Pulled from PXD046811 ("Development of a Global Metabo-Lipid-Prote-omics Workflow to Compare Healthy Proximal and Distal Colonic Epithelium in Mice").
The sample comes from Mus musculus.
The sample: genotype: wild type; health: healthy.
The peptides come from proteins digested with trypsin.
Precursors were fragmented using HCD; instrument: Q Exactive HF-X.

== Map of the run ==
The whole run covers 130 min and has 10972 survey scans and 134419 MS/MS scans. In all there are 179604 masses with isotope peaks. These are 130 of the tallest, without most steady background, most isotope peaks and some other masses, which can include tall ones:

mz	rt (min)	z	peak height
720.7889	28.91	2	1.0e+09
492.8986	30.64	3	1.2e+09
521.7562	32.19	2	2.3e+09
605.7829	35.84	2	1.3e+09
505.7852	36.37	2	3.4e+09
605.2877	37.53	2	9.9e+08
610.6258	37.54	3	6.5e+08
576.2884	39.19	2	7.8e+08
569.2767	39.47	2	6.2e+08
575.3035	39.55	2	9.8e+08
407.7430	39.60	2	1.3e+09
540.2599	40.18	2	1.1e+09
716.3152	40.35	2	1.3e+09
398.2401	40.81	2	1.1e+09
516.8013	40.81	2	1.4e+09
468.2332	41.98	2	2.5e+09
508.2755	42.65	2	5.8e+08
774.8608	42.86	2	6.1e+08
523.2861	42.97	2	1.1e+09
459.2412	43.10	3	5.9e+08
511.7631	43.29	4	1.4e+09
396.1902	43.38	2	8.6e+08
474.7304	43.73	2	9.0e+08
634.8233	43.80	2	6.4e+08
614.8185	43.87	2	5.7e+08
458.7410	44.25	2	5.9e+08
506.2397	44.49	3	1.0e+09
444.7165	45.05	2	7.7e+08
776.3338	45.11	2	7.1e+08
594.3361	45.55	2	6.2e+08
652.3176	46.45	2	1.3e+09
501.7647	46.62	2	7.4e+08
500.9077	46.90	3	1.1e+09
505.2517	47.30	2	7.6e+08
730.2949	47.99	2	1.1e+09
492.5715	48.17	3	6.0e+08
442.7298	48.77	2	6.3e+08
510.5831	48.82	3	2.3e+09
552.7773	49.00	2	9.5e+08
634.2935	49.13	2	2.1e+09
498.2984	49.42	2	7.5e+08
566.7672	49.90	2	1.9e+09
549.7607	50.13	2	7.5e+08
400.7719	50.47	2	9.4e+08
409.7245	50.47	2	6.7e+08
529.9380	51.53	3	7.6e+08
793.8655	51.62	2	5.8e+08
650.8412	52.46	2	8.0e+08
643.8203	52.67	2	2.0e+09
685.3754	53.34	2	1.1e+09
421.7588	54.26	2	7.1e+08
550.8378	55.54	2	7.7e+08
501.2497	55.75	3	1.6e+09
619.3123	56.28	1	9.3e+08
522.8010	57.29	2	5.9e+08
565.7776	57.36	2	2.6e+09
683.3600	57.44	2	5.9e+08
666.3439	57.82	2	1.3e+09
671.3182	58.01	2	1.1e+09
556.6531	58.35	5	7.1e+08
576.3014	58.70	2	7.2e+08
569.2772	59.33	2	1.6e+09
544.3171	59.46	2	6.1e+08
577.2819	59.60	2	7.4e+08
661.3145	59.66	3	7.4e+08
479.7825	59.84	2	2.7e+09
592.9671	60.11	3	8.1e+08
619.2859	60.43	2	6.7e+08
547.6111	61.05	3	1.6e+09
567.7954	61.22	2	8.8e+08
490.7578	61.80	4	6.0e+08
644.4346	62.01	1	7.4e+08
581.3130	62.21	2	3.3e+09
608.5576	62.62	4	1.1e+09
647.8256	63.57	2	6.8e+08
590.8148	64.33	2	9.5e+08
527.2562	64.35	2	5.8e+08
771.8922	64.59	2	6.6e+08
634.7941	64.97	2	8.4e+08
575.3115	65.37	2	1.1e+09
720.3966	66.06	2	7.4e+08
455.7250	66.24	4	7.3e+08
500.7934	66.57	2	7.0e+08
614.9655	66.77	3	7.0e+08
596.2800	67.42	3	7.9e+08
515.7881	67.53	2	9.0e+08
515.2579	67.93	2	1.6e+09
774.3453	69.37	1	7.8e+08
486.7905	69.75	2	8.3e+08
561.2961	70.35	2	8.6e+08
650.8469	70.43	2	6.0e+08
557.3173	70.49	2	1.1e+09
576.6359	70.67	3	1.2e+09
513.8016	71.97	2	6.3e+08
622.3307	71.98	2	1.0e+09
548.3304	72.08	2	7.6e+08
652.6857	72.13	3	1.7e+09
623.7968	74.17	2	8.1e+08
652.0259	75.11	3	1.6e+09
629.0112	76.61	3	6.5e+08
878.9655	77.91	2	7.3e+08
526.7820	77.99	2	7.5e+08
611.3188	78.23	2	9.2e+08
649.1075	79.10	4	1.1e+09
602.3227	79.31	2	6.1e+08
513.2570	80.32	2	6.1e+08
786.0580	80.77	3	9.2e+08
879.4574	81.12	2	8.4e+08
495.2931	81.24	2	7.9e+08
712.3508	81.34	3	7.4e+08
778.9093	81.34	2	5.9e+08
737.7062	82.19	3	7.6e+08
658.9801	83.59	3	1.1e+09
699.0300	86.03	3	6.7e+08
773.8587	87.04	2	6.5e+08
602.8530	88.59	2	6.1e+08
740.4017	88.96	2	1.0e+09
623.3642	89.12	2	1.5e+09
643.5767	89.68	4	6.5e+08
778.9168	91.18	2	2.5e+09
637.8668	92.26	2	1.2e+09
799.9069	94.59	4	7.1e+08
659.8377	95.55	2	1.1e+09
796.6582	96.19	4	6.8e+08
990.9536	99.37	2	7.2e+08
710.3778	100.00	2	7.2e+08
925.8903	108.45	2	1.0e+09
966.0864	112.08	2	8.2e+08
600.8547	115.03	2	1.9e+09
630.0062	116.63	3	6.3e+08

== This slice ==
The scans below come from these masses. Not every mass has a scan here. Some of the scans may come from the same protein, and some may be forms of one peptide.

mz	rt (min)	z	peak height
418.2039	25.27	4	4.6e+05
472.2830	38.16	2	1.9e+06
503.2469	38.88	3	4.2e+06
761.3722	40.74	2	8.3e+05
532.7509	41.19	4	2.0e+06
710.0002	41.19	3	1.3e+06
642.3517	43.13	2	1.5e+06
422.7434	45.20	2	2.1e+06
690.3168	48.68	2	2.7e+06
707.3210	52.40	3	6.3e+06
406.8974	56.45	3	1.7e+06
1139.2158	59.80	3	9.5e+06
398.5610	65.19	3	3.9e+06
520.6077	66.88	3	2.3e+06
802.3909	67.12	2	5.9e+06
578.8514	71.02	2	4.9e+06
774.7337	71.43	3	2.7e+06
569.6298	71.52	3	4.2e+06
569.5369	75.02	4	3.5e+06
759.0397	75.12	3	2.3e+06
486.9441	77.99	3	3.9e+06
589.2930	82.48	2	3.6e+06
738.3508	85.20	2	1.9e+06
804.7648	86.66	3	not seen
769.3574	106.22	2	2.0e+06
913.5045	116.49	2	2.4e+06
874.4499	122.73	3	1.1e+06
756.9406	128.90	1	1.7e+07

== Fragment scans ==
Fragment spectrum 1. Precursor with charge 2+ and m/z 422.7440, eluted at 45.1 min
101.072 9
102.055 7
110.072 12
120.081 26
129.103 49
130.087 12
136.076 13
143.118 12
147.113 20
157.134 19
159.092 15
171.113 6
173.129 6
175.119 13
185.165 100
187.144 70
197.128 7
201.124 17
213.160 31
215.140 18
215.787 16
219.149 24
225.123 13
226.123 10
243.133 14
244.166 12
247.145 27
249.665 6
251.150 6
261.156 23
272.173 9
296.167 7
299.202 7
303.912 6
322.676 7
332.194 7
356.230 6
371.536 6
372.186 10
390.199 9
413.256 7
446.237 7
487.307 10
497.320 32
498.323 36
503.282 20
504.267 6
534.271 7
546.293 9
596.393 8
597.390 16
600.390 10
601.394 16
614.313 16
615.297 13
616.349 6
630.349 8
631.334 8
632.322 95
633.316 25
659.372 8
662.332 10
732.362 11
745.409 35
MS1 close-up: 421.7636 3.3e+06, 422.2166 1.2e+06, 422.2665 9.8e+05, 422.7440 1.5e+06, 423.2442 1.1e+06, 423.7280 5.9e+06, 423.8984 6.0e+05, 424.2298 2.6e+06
Best hit: VLELENK
Match probability: 99%
What each peak is: Imm-E 102.06, y(1)-H2O 129.10, y(1)-NH3 130.09, y(1) 147.11, a(2) 185.17, b(2) 213.16, y(2) 261.16, y(3)-H2O 372.19, y(3) 390.20, y(4) 503.28, y(5)-H2O 614.31, y(5)-NH3 615.30, y(5) 632.32, y(6) 745.41

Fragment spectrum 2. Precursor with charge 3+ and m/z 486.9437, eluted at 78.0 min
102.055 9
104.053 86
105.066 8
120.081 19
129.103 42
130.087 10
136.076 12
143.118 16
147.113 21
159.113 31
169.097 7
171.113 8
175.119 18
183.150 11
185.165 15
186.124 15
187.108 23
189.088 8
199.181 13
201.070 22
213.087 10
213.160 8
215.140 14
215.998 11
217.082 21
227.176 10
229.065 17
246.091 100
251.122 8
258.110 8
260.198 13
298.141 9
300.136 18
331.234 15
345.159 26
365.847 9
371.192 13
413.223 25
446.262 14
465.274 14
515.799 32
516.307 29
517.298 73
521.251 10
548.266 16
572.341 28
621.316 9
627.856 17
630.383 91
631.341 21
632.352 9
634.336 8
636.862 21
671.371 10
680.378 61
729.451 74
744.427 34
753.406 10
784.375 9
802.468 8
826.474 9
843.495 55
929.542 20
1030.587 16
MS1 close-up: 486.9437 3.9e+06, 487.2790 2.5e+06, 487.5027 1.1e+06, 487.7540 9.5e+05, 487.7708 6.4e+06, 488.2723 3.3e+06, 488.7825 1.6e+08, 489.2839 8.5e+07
Best hit: VSELTGKLDELVR
Match probability: 99%
What each peak is: Imm-E 102.06, a(2) 159.11, b(2)-H2O 169.10, y(1) 175.12, b(2) 187.11, b(3)-H2O 298.14, y(8)++ 465.27, y(9)++ 515.80, y(10)++ 572.34, y(11)-H2O++ 627.86, y(5) 631.34, y(11)++ 636.86, y(12)-H2O++ 671.37, y(12)++ 680.38, y(6) 744.43, y(8) 929.54, y(9) 1030.59
Probably co-isolated: MNVLADALK [z=2] - y(1) 147.11, b(2) 246.09, y(2) 260.20, y(3) 331.23, b(3) 345.16, y(4) 446.26, y(5) 517.30, y(6) 630.38, y(7) 729.45, y(8) 843.50

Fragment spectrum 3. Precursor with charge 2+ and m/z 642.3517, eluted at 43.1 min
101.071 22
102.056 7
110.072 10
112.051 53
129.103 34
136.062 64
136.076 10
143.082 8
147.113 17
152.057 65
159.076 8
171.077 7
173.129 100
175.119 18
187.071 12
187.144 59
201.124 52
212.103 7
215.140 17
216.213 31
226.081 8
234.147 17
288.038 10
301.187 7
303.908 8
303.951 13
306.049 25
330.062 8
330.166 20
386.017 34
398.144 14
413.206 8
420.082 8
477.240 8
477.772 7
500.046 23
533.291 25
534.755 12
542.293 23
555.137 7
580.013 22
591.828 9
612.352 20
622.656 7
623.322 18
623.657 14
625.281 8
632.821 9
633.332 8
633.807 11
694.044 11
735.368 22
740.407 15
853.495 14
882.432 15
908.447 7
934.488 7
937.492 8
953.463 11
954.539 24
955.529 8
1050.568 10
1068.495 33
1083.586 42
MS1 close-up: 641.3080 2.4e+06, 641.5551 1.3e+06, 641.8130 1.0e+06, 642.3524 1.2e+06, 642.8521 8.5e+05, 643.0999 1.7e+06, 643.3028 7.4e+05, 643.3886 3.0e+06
Best hit: TVETLQHQLSK
Match probability: 99%
What each peak is: Imm-Q 101.07, Imm-E 102.06, Imm-H 110.07, y(1)-H2O 129.10, y(1) 147.11, a(2) 173.13, b(2) 201.12, y(2) 234.15, b(3) 330.17, b(4)-H2O 413.21, y(8)++ 477.77, y(9)-H2O++ 533.29, y(9)++ 542.29, y(10)++ 591.83, y(5) 612.35, y(6) 740.41, y(7) 853.50, b(8) 937.49, y(8) 954.54, b(9) 1050.57, y(9) 1083.59

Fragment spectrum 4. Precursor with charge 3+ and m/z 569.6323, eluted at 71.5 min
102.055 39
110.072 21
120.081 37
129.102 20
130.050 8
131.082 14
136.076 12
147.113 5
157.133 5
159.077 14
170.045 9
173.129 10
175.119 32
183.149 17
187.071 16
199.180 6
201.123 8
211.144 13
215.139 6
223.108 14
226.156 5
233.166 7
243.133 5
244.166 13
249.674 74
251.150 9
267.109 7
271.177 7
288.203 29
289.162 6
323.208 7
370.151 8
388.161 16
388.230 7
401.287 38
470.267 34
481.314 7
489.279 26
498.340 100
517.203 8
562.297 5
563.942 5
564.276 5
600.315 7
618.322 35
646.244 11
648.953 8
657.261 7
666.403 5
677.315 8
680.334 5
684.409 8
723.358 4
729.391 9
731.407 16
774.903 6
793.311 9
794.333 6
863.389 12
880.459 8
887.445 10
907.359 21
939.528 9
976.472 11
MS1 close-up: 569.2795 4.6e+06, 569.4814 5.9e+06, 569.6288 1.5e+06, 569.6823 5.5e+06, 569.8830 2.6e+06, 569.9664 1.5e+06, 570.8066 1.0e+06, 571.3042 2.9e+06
Best hit: SAFNEKDALLETVNR
Match probability: 90%
What each peak is: Imm-E 102.06, Imm-F 120.08, a(2) 131.08, b(2) 159.08, y(1) 175.12, y(2) 289.16, b(7)-NH3++ 388.16, y(3) 388.23, y(4) 489.28, y(5)-H2O 600.32, y(5) 618.32, y(6) 731.41, y(13)++ 774.90, b(8) 863.39, b(9) 976.47
Probably co-isolated: SYHEEFNPPKEPMKDDITGEPLIR [z=5] - y(2) 288.20, y(3) 401.29, y(4) 498.34, b(4) 517.20, b(5) 646.24, b(6) 793.31, b(7) 907.36

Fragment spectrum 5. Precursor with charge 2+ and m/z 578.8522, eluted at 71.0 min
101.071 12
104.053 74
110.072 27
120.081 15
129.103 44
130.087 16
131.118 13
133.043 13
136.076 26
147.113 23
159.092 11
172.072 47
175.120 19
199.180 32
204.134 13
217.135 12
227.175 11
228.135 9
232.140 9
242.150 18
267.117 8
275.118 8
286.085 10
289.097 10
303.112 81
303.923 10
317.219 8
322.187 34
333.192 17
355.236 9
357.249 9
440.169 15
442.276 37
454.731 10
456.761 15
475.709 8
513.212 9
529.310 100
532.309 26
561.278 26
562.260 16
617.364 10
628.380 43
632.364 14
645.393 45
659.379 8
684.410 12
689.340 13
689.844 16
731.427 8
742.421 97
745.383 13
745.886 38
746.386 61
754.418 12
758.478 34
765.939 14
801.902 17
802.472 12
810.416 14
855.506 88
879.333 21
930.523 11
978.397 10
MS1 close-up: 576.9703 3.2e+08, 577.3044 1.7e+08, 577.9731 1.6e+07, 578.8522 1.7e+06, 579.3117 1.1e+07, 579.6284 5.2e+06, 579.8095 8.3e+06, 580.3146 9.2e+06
Best hit: LIQAVGESLVK
Match probability: 90%
What each peak is: Imm-Q 101.07, y(1)-H2O 129.10, y(1)-NH3 130.09, y(1) 147.11, a(2) 199.18, b(2) 227.18, b(3) 355.24, y(9)-H2O++ 456.76, y(6) 632.36, y(7) 731.43, y(8) 802.47, y(9) 930.52
Probably co-isolated: MNKETC[Carbamidomethyl]DVIINTLGK [z=3] - y(2) 204.13, y(3) 317.22, y(5) 532.31, y(6) 645.39, y(7) 758.48, b(7) 879.33, b(8) 978.40

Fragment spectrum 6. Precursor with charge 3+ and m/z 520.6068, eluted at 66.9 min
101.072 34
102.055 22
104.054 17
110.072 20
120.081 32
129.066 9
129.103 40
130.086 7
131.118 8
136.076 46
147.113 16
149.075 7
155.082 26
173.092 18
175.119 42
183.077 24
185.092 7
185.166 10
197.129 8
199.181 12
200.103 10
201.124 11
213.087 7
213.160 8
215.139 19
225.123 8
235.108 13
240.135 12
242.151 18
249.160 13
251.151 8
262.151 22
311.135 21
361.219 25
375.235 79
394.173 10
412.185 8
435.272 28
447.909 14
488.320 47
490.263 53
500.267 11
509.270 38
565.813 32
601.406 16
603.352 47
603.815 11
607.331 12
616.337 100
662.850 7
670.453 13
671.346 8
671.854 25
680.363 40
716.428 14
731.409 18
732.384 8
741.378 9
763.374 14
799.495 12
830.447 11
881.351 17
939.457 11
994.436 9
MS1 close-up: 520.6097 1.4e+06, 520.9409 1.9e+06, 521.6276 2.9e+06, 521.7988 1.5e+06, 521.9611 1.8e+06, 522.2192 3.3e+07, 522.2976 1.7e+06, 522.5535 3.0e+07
Best hit: EAQTLREELESVR
Match probability: 99%
What each peak is: Imm-Q 101.07, a(1) 102.06, a(2) 173.09, y(1) 175.12, b(2)-H2O 183.08, internal TL-H2O 197.13, internal AQ 200.10, internal TL 215.14, b(3)-H2O 311.14, y(3) 361.22, b(4)-H2O 412.19, y(4) 490.26, y(8)-H2O++ 500.27, y(8)++ 509.27, y(9)++ 565.81, y(5) 603.35, y(10)-H2O++ 607.33, y(10)++ 616.34, y(11)-NH3++ 671.85, y(11)++ 680.36, y(6) 732.38, b(8)-H2O 939.46

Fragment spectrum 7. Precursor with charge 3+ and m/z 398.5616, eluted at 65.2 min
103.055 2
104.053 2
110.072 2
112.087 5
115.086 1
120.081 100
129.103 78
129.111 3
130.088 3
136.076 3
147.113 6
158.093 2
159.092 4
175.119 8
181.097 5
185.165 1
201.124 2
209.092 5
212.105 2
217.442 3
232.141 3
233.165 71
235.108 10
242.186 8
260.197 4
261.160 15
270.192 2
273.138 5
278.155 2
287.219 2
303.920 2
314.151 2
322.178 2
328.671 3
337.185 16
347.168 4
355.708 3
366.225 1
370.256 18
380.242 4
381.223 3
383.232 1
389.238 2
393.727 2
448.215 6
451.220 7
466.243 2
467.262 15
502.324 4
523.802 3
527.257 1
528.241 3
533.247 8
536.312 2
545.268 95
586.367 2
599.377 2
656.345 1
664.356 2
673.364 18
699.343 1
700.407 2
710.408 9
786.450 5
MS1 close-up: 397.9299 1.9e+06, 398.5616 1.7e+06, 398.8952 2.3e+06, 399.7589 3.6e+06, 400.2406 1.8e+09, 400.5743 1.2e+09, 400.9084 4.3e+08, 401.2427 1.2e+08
Best hit: FIFLKPGSER
Match probability: 99%
What each peak is: Imm-R-NH3 112.09, Imm-F 120.08, y(1)-NH3 158.09, y(1) 175.12, a(2) 233.17, internal LK 242.19, b(2) 261.16, y(5)++ 273.14, y(6)-NH3++ 328.67, y(6)++ 337.19, y(7)++ 393.73, y(4) 448.22, y(8)++ 467.26, y(9)++ 523.80, y(5)-H2O 527.26, y(5)-NH3 528.24, y(5) 545.27, y(6) 673.36, y(7) 786.45

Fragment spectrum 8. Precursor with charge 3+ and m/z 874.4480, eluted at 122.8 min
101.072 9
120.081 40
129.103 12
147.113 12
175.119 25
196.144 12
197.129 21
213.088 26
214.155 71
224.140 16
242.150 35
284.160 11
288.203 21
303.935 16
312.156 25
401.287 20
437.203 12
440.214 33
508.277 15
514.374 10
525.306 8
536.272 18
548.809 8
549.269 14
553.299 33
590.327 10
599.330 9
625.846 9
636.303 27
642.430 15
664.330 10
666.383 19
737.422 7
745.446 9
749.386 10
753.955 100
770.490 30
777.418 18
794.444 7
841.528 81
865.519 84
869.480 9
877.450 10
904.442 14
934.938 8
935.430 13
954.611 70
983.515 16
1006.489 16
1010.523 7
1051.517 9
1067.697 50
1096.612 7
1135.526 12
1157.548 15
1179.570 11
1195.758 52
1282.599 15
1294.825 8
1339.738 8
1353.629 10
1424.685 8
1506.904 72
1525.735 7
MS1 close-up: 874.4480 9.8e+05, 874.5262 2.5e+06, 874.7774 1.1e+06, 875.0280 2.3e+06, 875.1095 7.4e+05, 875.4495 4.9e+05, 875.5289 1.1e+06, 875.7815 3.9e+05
Best hit: KLQEEIQNITAAFEEQISC[Carbamidomethyl]LEK
Match probability: 99%
What each peak is: Imm-Q 101.07, Imm-F 120.08, y(1)-H2O 129.10, y(1) 147.11, b(9)++ 548.81, y(4) 549.27, b(10)-H2O++ 590.33, b(10)++ 599.33, b(11)-H2O++ 625.85, y(5) 636.30, y(6) 749.39, b(7) 869.48, y(7) 877.45, b(8) 983.52, y(8) 1006.49, b(9) 1096.61, y(9) 1135.53, y(10) 1282.60, b(12) 1339.74, y(11) 1353.63, y(12) 1424.69, y(13) 1525.74

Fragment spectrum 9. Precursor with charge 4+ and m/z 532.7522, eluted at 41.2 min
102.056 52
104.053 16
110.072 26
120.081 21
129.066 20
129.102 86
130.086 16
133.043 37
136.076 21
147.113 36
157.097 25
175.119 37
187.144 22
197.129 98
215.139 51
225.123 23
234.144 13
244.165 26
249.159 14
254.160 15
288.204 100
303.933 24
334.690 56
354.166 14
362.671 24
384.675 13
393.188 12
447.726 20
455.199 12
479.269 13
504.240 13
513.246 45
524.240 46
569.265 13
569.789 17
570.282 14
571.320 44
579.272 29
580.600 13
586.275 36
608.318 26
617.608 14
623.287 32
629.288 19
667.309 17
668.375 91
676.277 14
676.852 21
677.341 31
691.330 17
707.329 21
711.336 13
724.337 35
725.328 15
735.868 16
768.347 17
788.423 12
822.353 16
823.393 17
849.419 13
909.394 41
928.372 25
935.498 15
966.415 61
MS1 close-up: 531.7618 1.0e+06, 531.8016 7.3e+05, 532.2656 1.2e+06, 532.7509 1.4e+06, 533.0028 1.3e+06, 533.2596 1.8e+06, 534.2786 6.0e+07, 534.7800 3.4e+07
Best hit: EIESC[Carbamidomethyl]KNELMAVHSEHSK
Match probability: 99%
What each peak is: a(1) 102.06, Imm-M 104.05, Imm-H 110.07, y(1)-H2O 129.10, y(1)-NH3 130.09, Imm-C(cam) 133.04, y(1) 147.11, a(2) 215.14, b(2)-H2O 225.12, y(2) 234.14, b(3)-H2O 354.17, y(6)++ 362.67, y(8)++ 447.73, y(9)-H2O++ 504.24, y(9)++ 513.25, y(5)-H2O 569.27, y(10)++ 569.79, y(15)+++ 586.28, y(16)+++ 629.29, y(12)++ 691.33, y(6) 724.34

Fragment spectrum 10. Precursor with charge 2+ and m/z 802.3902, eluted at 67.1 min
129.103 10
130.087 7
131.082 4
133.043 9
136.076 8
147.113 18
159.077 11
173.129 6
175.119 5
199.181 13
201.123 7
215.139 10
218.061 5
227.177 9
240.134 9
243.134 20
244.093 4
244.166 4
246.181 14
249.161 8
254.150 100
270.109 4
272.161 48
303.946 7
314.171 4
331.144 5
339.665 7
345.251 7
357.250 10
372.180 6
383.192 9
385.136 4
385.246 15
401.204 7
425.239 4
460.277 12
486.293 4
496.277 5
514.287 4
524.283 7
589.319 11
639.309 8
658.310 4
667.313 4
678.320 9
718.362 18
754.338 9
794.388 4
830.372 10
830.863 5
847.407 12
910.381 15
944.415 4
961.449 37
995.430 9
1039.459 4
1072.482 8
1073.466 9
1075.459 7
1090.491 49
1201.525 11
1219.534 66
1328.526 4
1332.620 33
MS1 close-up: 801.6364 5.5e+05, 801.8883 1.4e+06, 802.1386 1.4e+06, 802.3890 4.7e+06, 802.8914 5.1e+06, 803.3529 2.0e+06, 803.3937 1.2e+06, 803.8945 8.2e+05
Best hit: ASILEENEEEDVVK
Match probability: 99%
What each peak is: y(1)-H2O 129.10, y(1)-NH3 130.09, a(2) 131.08, y(1) 147.11, b(2) 159.08, internal SI-CO 173.13, internal IL-CO 199.18, internal SI 201.12, internal LE-CO 215.14, internal IL 227.18, internal LE 243.13, internal EN 244.09, a(3) 244.17, y(2) 246.18, b(3)-H2O 254.15, b(3) 272.16, internal DVV 314.17, y(3) 345.25, a(4) 357.25, internal LEE 372.18, b(4) 385.25, y(4) 460.28, a(5) 486.29, b(5)-H2O 496.28, b(5) 514.29, y(5) 589.32, y(6) 718.36, y(7)-NH3 830.37, y(7) 847.41, y(8)-NH3 944.42, y(8) 961.45, y(9)-H2O 1072.48, y(9)-NH3 1073.47, y(9) 1090.49, y(10)-H2O 1201.53, y(10) 1219.53, y(11) 1332.62

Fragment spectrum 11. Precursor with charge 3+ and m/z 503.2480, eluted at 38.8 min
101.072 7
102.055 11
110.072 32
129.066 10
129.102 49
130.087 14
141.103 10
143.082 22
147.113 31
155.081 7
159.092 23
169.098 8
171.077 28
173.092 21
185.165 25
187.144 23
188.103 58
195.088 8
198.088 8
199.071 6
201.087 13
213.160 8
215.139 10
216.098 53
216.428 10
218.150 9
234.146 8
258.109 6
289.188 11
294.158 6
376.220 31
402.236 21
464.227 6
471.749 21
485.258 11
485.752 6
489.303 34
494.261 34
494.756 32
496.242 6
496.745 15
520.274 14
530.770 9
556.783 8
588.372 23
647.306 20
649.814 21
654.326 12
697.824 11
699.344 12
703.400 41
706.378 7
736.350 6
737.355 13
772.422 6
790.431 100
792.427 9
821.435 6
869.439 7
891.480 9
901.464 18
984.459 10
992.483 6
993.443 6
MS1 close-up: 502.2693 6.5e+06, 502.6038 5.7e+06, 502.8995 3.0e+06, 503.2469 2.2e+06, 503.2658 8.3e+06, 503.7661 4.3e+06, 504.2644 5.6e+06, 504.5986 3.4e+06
Best hit: LTDC[Carbamidomethyl]VVM[Oxidation]RDPASK
Match probability: 80%
What each peak is: y(1)-H2O 129.10, y(1)-NH3 130.09, y(1) 147.11, a(2) 187.14, b(2) 215.14, y(2) 234.15, y(4) 402.24, b(8)++ 496.24, y(11)++ 647.31, y(12)++ 697.82, y(8)-H2O 901.46
Probably co-isolated: NTSDVISAAK [z=2] - b(2) 216.10, y(2) 218.15, y(3) 289.19, y(4) 376.22, y(5) 489.30, y(6) 588.37, y(7) 703.40, y(8) 790.43, y(9) 891.48

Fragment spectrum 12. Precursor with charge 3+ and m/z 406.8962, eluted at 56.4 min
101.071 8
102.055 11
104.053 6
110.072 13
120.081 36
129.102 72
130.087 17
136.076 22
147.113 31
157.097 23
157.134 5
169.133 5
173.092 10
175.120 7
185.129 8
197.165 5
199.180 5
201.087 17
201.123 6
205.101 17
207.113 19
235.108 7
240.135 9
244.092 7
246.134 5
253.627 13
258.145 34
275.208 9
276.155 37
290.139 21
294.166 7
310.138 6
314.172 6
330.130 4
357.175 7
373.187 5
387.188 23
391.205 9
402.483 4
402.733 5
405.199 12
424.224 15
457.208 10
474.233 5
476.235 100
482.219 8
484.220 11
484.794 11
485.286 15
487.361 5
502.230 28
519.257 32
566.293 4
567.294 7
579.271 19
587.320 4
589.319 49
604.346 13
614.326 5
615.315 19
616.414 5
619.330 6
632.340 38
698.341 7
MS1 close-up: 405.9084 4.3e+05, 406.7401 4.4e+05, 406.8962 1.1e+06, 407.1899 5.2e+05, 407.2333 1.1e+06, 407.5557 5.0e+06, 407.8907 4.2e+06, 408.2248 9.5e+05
Best hit: TMQELELVKK
Match probability: 80%
What each peak is: Imm-Q 101.07, Imm-E 102.06, Imm-M 104.05, y(1)-H2O 129.10, y(1)-NH3 130.09, y(1) 147.11, a(2) 205.10, y(2) 275.21, y(8)-H2O++ 484.79, y(8)-NH3++ 485.29, y(4) 487.36, y(5) 616.41

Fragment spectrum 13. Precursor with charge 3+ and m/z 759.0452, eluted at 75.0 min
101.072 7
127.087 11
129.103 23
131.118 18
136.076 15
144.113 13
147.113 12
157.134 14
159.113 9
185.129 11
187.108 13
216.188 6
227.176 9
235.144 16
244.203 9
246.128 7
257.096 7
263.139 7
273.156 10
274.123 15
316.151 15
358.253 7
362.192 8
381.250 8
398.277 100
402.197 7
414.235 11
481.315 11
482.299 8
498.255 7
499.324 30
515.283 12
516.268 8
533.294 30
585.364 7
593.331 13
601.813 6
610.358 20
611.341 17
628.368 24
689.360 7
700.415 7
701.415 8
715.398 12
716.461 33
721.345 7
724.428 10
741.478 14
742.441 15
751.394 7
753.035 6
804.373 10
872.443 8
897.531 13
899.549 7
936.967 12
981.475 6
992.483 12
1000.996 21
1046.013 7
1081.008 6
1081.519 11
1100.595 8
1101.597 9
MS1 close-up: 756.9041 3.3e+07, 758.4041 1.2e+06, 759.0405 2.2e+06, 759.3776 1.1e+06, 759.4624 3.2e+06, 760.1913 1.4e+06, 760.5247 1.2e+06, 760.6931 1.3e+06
Best hit: LC[Carbamidomethyl]QENQWLRDELANTQQK isolated at M+1
Match probability: 90%
What each peak is: Imm-Q 101.07, y(1)-H2O 129.10, y(1) 147.11, a(2) 246.13, b(2) 274.12, y(10)++ 601.81, y(6) 689.36, y(12)++ 751.39, p-NH3+++ 753.04, y(14)++ 872.44, y(15)++ 936.97, y(16)-NH3++ 992.48, y(16)++ 1001.00, y(17)++ 1081.01, y(17)++ isotope 1081.52

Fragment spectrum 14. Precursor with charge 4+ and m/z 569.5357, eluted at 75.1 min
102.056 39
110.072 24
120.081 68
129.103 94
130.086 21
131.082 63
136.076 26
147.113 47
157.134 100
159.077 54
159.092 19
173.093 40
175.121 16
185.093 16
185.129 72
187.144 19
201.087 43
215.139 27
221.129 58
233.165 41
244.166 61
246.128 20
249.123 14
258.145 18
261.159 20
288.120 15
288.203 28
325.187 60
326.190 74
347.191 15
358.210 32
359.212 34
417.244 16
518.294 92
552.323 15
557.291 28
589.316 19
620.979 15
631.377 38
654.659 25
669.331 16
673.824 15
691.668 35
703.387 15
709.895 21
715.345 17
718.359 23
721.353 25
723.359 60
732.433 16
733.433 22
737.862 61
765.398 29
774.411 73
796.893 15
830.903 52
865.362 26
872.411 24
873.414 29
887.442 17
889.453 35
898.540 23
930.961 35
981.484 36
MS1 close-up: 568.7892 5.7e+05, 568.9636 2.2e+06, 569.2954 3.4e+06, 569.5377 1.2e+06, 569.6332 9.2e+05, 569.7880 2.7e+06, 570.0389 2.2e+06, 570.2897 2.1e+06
Best hit: LAETSLWHNEFTKEELAEK
Match probability: 99%
What each peak is: Imm-E 102.06, Imm-H 110.07, Imm-F 120.08, y(1)-H2O 129.10, y(1)-NH3 130.09, y(1) 147.11, a(2) 157.13, Imm-W 159.09, b(2) 185.13, y(2)-H2O 258.15, y(3) 347.19, y(5) 589.32, y(15)+++ 620.98, y(16)+++ 654.66, y(11)++ 669.33, b(12)++ 715.35, y(6) 718.36, y(18)+++ 721.35, y(12)++ 737.86, y(13)++ 830.90, y(14)++ 887.44, y(15)++ 930.96, y(16)++ 981.48
Probably co-isolated: SAEIRDAETTLTELR [z=3] - b(2) 159.08, y(1) 175.12, b(3) 288.12, y(2) 288.20, y(3) 417.24, y(4) 518.29, y(5) 631.38, b(8) 872.41

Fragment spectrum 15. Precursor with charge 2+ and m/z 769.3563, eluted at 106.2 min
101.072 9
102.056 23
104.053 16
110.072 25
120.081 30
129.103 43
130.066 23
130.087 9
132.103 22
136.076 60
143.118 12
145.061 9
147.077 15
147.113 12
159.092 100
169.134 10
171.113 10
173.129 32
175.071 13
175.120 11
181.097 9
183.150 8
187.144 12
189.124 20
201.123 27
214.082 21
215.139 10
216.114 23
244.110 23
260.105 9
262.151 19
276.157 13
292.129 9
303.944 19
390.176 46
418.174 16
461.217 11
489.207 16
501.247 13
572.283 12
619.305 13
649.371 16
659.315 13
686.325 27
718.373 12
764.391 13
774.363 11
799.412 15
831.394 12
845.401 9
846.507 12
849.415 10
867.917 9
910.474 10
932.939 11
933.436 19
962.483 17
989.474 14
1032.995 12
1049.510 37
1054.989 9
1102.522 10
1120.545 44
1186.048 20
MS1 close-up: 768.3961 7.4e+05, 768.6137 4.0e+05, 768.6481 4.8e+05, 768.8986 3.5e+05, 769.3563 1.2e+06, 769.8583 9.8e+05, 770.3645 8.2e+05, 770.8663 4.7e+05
Best hit: SSGWASYLHSWSGL
Match probability: 99%
What each peak is: Imm-H 110.07, y(1) 132.10, Imm-Y 136.08, a(2) 147.08, Imm-W 159.09, y(2)-H2O 171.11, b(2) 175.07, y(2) 189.12, b(3)-H2O 214.08, y(3) 276.16, a(4) 390.18, b(4) 418.17, a(5) 461.22, b(5) 489.21, internal SYLH 501.25, y(6) 686.33, y(7) 799.41, y(8) 962.48, y(9) 1049.51, y(10)-H2O 1102.52, y(10) 1120.55

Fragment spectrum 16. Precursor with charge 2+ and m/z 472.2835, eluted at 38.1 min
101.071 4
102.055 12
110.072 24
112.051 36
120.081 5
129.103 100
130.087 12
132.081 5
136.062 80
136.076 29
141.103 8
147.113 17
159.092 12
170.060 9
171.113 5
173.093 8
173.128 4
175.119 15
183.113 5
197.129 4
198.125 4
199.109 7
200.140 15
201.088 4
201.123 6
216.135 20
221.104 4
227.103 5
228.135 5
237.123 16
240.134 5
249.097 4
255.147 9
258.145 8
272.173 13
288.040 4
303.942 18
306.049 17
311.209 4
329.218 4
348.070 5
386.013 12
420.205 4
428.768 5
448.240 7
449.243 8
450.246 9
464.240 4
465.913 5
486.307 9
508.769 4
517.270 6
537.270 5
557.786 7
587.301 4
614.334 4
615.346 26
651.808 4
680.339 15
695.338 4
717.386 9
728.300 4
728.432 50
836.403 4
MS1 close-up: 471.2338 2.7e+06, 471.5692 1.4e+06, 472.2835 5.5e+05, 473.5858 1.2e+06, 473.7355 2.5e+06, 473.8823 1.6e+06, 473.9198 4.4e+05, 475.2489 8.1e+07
Best hit: SKLETLPR
Match probability: 99%
What each peak is: Imm-E 102.06, y(1) 175.12, b(2)-H2O 198.13, b(2)-NH3 199.11, b(2) 216.14, y(2)-NH3 255.15, y(2) 272.17, b(3)-H2O 311.21, b(3) 329.22, y(7)++ 428.77, y(4) 486.31, y(5) 615.35, y(6) 728.43

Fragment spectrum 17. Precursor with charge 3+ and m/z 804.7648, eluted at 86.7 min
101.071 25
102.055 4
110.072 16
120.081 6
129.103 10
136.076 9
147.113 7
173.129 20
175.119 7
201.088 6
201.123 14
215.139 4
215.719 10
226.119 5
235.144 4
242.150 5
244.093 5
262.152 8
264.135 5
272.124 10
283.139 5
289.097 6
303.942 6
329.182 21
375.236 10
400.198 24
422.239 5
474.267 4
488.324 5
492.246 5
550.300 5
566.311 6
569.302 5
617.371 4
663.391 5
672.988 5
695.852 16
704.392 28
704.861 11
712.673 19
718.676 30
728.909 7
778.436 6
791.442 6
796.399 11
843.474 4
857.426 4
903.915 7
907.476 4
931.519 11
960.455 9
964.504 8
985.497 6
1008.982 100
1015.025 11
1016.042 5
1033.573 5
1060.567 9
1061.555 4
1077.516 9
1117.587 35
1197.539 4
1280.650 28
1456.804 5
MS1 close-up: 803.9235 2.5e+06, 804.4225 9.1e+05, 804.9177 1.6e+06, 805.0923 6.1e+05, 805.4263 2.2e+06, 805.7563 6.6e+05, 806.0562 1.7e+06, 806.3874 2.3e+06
Best hit: IKEHVSTVNELEELQLQFQK
Match probability: 90%
What each peak is: Imm-Q 101.07, Imm-E 102.06, Imm-H 110.07, Imm-F 120.08, y(1)-H2O 129.10, y(1) 147.11, y(3) 422.24, y(4) 550.30, b(10)++ 569.30, y(5) 663.39, y(6) 791.44, y(8) 1033.57, b(18)-H2O++ 1060.57

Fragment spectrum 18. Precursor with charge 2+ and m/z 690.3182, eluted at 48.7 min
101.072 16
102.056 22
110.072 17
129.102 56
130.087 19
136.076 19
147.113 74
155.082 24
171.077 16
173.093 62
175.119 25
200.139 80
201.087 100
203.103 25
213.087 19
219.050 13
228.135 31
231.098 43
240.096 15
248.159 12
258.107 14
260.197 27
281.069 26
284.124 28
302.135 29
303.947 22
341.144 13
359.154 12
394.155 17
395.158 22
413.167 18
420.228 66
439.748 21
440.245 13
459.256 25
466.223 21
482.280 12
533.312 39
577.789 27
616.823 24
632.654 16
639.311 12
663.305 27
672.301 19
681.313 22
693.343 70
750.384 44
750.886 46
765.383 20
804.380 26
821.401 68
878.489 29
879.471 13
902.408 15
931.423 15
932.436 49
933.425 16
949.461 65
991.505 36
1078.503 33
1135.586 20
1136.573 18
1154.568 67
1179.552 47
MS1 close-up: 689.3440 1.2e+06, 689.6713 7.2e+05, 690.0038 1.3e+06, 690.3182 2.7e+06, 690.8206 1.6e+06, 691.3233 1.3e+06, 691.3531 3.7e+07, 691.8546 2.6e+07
Best hit: AETEQQC[Carbamidomethyl]LC[Carbamidomethyl]LK
Match probability: 99%
What each peak is: Imm-Q 101.07, Imm-E 102.06, y(1)-H2O 129.10, y(1)-NH3 130.09, y(1) 147.11, a(2) 173.09, b(2) 201.09, internal ET-CO 203.10, internal ET-H2O 213.09, internal ET 231.10, internal EQ-H2O 240.10, internal EQ 258.11, y(2) 260.20, b(3)-H2O 284.12, b(3) 302.14, internal TEQ-H2O 341.14, internal TEQ 359.15, b(4)-H2O 413.17, y(3) 420.23, y(4) 533.31, p-H2O++ 681.31, y(5) 693.34, y(6)-NH3 804.38, y(6) 821.40, y(7)-NH3 932.44, y(7) 949.46, y(8) 1078.50, y(9) 1179.55

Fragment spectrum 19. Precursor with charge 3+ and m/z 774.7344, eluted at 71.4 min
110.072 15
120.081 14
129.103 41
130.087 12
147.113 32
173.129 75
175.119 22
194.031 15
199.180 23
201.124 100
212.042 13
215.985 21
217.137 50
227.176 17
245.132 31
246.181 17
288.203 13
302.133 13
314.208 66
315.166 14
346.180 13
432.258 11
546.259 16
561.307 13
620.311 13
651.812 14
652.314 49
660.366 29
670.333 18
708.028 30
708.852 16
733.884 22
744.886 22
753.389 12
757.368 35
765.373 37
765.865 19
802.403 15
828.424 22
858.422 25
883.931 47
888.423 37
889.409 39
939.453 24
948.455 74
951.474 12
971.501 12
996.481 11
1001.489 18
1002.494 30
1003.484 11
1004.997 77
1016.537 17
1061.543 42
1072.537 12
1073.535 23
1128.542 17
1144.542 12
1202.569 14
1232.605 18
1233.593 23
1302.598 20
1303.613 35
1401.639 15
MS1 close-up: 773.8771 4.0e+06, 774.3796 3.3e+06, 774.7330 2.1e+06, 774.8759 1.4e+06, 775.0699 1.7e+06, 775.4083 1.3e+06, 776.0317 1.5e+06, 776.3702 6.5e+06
Best hit: SLLLEYDKQSEQLDVEKER
Match probability: 99%
What each peak is: a(2) 173.13, y(1) 175.12, internal LL-CO 199.18, b(2) 201.12, internal LL 227.18, b(3) 314.21, y(3) 432.26, y(5) 660.37, y(16)+++ 670.33, y(17)+++ 708.03, b(12)-H2O++ 708.85, y(12)++ 744.89, y(13)++ 802.40, y(14)++ 883.93, y(15)-H2O++ 939.45, y(15)++ 948.46, y(16)-NH3++ 996.48, y(16)++ 1005.00, y(8) 1016.54, y(17)++ 1061.54, y(9)-NH3 1128.54, y(10) 1232.61

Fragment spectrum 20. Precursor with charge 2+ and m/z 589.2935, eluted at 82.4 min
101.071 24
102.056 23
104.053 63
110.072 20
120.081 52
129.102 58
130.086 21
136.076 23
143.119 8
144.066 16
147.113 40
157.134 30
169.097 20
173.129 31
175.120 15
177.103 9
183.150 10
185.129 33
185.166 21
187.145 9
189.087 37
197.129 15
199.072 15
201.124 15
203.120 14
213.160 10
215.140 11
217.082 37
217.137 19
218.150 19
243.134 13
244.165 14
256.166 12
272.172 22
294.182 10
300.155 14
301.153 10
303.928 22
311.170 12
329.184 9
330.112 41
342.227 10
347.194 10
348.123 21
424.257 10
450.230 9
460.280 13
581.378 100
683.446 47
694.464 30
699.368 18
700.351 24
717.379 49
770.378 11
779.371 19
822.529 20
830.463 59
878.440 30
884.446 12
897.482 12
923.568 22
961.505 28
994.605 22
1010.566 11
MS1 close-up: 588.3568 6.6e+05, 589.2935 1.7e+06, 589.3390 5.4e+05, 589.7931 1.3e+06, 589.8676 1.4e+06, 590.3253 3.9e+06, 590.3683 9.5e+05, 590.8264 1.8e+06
Best hit: DTMLQELEAK
Match probability: 99%
What each peak is: Imm-Q 101.07, Imm-E 102.06, Imm-M 104.05, y(1)-H2O 129.10, y(1)-NH3 130.09, y(1) 147.11, a(2) 189.09, b(2)-H2O 199.07, y(2)-NH3 201.12, b(2) 217.08, y(2) 218.15, y(3)-H2O 329.18, b(3)-H2O 330.11, y(3) 347.19, b(3) 348.12, y(4) 460.28, y(6)-H2O 699.37, y(6)-NH3 700.35, y(6) 717.38, y(7) 830.46, y(8) 961.51
Probably co-isolated: ALATQLPVIPR [z=2] - y(1) 175.12, b(2) 185.13, b(3) 256.17, y(2) 272.17, y(5) 581.38, y(6) 694.46, y(8) 923.57, y(9) 994.61

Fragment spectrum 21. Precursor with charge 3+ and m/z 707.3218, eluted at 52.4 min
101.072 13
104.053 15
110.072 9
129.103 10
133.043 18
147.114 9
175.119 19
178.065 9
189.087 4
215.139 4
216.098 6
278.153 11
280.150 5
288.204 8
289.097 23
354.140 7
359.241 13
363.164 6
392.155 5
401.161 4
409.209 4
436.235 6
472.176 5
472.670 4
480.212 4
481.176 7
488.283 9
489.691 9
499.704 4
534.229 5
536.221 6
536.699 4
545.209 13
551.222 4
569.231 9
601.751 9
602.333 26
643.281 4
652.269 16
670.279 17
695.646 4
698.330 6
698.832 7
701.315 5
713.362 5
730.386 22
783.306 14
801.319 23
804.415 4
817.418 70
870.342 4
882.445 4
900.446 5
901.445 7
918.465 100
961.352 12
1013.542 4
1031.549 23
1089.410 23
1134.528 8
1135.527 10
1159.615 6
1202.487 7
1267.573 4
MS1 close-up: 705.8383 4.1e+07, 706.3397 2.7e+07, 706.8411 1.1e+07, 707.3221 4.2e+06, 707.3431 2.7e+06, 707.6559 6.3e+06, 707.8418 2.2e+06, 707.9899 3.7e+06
Best hit: SEHSQTMC[Carbamidomethyl]QLTSQNEALR
Match probability: 99%
What each peak is: Imm-Q 101.07, Imm-M 104.05, Imm-H 110.07, Imm-C(cam) 133.04, y(1) 175.12, a(2) 189.09, internal LT 215.14, internal SQ 216.10, y(2) 288.20, internal C[Carbamidomethyl]Q 289.10, b(3) 354.14, y(3) 359.24, b(7)-H2O++ 392.16, b(7)++ 401.16, y(7)++ 409.21, b(8)-H2O++ 472.18, b(8)-NH3++ 472.67, b(8)++ 481.18, y(4) 488.28, b(9)-NH3++ 536.70, b(9)++ 545.21, b(5)-H2O 551.22, b(5) 569.23, b(10)++ 601.75, b(11)++ 652.27, b(6) 670.28, p-H2O+++ 701.32, y(6)-NH3 713.36, y(6) 730.39, b(7)-H2O 783.31, b(7) 801.32, y(7) 817.42, y(8)-H2O 900.45, y(8)-NH3 901.45, y(8) 918.47, b(8) 961.35, y(9)-H2O 1013.54, y(9) 1031.55, b(9) 1089.41, y(10) 1159.62, b(10) 1202.49

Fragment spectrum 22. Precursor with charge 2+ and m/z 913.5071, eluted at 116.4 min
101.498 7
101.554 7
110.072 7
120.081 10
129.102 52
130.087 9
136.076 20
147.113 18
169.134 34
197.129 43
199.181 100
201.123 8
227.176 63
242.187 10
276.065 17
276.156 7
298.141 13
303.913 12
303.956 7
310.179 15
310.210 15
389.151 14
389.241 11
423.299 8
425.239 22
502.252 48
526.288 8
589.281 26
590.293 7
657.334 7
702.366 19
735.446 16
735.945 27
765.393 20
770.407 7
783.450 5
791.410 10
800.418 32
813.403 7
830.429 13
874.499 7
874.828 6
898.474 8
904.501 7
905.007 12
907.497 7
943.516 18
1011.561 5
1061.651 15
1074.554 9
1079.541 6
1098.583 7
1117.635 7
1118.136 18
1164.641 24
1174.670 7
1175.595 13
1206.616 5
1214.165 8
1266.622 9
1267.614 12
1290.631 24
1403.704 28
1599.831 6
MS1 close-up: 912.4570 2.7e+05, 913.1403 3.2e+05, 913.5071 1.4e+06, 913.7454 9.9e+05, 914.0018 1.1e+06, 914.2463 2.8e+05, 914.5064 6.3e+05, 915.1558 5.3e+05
Best hit: LLPVIDTMLQLSPEEK
Match probability: 99%
What each peak is: y(1)-H2O 129.10, y(1)-NH3 130.09, y(1) 147.11, internal PV-CO 169.13, internal PV 197.13, a(2) 199.18, internal LS 201.12, b(2) 227.18, y(2) 276.16, b(4) 423.30, internal PVID 425.24, y(4) 502.25, internal PVIDT 526.29, y(5) 589.28, y(6) 702.37, y(14)-H2O++ 791.41, y(14)++ 800.42, y(7)-NH3 813.40, y(7) 830.43, p-H2O++ 904.50, p-H2O++ isotope 905.01, y(8) 943.52, y(9) 1074.55, y(10) 1175.60, y(11) 1290.63, y(12) 1403.70, y(14) 1599.83

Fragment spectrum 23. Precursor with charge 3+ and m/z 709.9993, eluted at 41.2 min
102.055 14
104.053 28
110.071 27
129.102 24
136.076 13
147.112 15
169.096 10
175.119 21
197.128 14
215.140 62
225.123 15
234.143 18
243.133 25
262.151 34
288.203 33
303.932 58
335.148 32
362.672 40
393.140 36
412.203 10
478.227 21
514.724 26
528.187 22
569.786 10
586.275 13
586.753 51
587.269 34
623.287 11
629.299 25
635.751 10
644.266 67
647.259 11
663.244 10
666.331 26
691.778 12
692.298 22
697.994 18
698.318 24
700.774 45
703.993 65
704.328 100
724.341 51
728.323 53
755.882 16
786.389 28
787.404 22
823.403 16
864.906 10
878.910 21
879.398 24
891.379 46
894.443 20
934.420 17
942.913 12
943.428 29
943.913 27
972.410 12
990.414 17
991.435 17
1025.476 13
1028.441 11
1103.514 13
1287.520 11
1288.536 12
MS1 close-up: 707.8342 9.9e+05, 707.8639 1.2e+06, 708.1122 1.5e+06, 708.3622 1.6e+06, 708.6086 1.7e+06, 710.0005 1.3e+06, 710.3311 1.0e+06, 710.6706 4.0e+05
The same neutral mass as scan 9, in a different charge state and at about the same time. Shared peaks include scan 9's y(1), y(2), y(6), y(6)++, y(10)++ and y(15)+++.
Best hit: EIESC[Carbamidomethyl]KNELMAVHSEHSK
Match probability: 99%
What each peak is: a(1) 102.06, Imm-M 104.05, Imm-H 110.07, y(1)-H2O 129.10, y(1) 147.11, a(2) 215.14, b(2)-H2O 225.12, y(2) 234.14, b(2) 243.13, y(6)++ 362.67, y(7)++ 412.20, y(10)++ 569.79, y(15)+++ 586.28, y(5) 587.27, p-H2O+++ 703.99, p-NH3+++ 704.33, y(6) 724.34, y(7) 823.40, y(15)++ 878.91, b(15)++ 879.40, y(8) 894.44, y(16)-H2O++ 934.42, y(16)++ 943.43, b(8)-H2O 972.41, b(8) 990.41, b(17)++ 991.44, y(9) 1025.48, b(9) 1103.51, b(11)-NH3 1288.54

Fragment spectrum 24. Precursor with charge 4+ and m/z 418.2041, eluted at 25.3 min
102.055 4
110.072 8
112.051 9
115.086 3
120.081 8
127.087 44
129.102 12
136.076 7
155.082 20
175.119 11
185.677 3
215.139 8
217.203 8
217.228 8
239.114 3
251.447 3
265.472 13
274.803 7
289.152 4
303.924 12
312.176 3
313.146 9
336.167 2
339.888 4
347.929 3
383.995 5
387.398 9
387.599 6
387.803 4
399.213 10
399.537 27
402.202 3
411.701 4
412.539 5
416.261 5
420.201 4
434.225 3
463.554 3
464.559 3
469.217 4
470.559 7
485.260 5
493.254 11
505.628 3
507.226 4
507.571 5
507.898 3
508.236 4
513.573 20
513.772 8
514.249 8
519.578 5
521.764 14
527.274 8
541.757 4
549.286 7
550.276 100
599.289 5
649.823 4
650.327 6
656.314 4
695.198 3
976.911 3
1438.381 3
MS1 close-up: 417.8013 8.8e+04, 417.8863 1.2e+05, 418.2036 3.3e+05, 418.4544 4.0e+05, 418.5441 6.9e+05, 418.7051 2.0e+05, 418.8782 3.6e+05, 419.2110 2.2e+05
Best hit: LEETHKEFEQSHR
Match probability: 99%
What each peak is: Imm-E 102.06, Imm-H 110.07, Imm-F 120.08, y(1) 175.12, a(2) 215.14, y(2) 312.18, y(3) 399.21, y(6)++ 402.20, b(7)++ 434.23, y(12)+++ 519.58, y(8)-H2O++ 521.76, y(4) 527.27, y(9)++ 599.29, y(10)++ 649.82, y(10)++ isotope 650.33, y(5) 656.31

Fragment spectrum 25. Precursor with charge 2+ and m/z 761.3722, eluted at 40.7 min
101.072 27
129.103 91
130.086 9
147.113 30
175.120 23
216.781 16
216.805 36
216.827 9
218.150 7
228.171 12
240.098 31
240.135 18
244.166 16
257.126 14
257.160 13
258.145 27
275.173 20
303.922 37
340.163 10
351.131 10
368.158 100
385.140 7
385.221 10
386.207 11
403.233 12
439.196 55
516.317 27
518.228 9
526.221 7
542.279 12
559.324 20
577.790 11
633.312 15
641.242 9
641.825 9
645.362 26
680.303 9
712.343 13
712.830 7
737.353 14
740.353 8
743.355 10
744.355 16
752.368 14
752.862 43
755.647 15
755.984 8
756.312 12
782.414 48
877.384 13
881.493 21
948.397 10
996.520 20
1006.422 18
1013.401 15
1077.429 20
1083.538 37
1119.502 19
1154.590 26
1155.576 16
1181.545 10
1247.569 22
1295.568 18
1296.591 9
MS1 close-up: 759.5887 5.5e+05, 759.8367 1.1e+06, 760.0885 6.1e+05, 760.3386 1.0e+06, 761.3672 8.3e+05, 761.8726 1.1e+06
Best hit: [Gln->pyro-Glu]-QQQASDVHELQQK
Match probability: 99%
What each peak is: Imm-Q 101.07, y(1)-H2O 129.10, y(1)-NH3 130.09, y(1) 147.11, b(2) 240.10, internal QQ 257.13, y(2)-H2O 257.16, y(2)-NH3 258.15, y(2) 275.17, a(3) 340.16, b(3)-NH3 351.13, b(3) 368.16, y(3)-H2O 385.22, y(3)-NH3 386.21, y(3) 403.23, b(4) 439.20, y(4) 516.32, b(5) 526.22, y(9)++ 542.28, y(10)++ 577.79, y(11)-NH3++ 633.31, b(6) 641.24, y(11)++ 641.83, y(5) 645.36, p-H2O++ 752.37, p-NH3++ 752.86, y(6) 782.41, b(8) 877.38, y(7) 881.49, y(8) 996.52, b(9) 1006.42, y(9) 1083.54, b(10) 1119.50, y(10) 1154.59, b(11) 1247.57

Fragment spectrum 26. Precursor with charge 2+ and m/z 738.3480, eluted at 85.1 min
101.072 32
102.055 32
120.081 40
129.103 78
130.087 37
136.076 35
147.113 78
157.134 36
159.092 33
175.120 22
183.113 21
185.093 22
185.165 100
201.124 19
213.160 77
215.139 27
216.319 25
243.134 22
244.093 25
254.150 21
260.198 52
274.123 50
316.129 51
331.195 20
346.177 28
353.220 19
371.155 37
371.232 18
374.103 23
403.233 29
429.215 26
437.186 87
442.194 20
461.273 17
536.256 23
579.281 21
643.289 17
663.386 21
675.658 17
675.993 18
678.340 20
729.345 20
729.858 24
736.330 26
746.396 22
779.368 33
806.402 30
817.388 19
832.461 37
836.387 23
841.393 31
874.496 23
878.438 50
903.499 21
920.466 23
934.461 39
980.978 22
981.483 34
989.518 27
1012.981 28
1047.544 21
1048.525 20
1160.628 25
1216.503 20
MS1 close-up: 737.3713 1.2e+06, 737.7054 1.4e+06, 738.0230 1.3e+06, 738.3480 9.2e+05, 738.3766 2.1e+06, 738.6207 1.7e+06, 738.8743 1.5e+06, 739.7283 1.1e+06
Best hit: C[Pyro-carbamidomethyl]TELDKEVEELK
Match probability: 70%
What each peak is: Imm-E 102.06, y(1)-H2O 129.10, y(1)-NH3 130.09, y(1) 147.11, y(2) 260.20, y(3)-H2O 371.23, b(3) 374.10, p-H2O++ 729.35, y(6) 746.40, y(7) 874.50, y(8) 989.52, b(10) 1216.50

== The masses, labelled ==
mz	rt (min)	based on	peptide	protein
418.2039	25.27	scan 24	LEETHKEFEQSHR	Gcc2
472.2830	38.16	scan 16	SKLETLPR	Gcc2
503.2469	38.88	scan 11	LTDC[Carbamidomethyl]VVM[Oxidation]RDPASK (uncertain)	Hnrnpa2b1, if the peptide is right
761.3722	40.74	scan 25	[Gln->pyro-Glu]-QQQASDVHELQQK	Gcc2
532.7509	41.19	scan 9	EIESC[Carbamidomethyl]KNELMAVHSEHSK	Gcc2
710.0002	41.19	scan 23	EIESC[Carbamidomethyl]KNELMAVHSEHSK	Gcc2
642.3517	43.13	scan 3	TVETLQHQLSK	Gcc2
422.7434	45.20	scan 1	VLELENK	Gcc2
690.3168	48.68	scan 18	AETEQQC[Carbamidomethyl]LC[Carbamidomethyl]LK	Gcc2
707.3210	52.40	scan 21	SEHSQTMC[Carbamidomethyl]QLTSQNEALR	Gcc2
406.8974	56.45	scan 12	TMQELELVKK (uncertain)	Gcc2, if the peptide is right
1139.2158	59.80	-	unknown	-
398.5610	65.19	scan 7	FIFLKPGSER	Gcc2
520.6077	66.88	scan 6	EAQTLREELESVR	Gcc2
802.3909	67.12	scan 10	ASILEENEEEDVVK	Gcc2
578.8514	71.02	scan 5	LIQAVGESLVK	Gcc2
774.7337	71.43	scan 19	SLLLEYDKQSEQLDVEKER	Gcc2
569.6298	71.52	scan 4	SAFNEKDALLETVNR	Gcc2
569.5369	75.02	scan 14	LAETSLWHNEFTKEELAEK	Gcc2
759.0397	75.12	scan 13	LC[Carbamidomethyl]QENQWLRDELANTQQK isolated at M+1	-
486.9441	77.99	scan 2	VSELTGKLDELVR	Gcc2
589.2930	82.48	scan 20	DTMLQELEAK	Gcc2
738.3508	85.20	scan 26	C[Pyro-carbamidomethyl]TELDKEVEELK (uncertain)	Gcc2, if the peptide is right
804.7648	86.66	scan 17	IKEHVSTVNELEELQLQFQK	Gcc2
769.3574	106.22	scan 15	SSGWASYLHSWSGL	Gcc2
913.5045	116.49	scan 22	LLPVIDTMLQLSPEEK	Gcc2
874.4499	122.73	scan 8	KLQEEIQNITAAFEEQISC[Carbamidomethyl]LEK	Gcc2
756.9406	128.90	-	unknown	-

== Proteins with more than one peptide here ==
- Scans 1, 2, 3, 4, 5, 6, 7, 8, 9, 10, 14, 15, 16, 17, 18, 19, 20, 21, 22, 23, 24 and 25: 21 peptides of GRIP and coiled-coil domain-containing protein 2 (Gcc2, Q8CHG3). These scans cover residues 19-26, 85-95, 112-124, 129-146, 181-202, 505-517, 520-534, 574-583, 640-652, 759-783, 799-805, 979-991, 1013-1031, 1106-1125, 1415-1432, 1449-1459, 1542-1560, 1622-1631, 1634-1649 and 1666-1679 of its 1680 residues. Scans 12 and 26 may belong here too.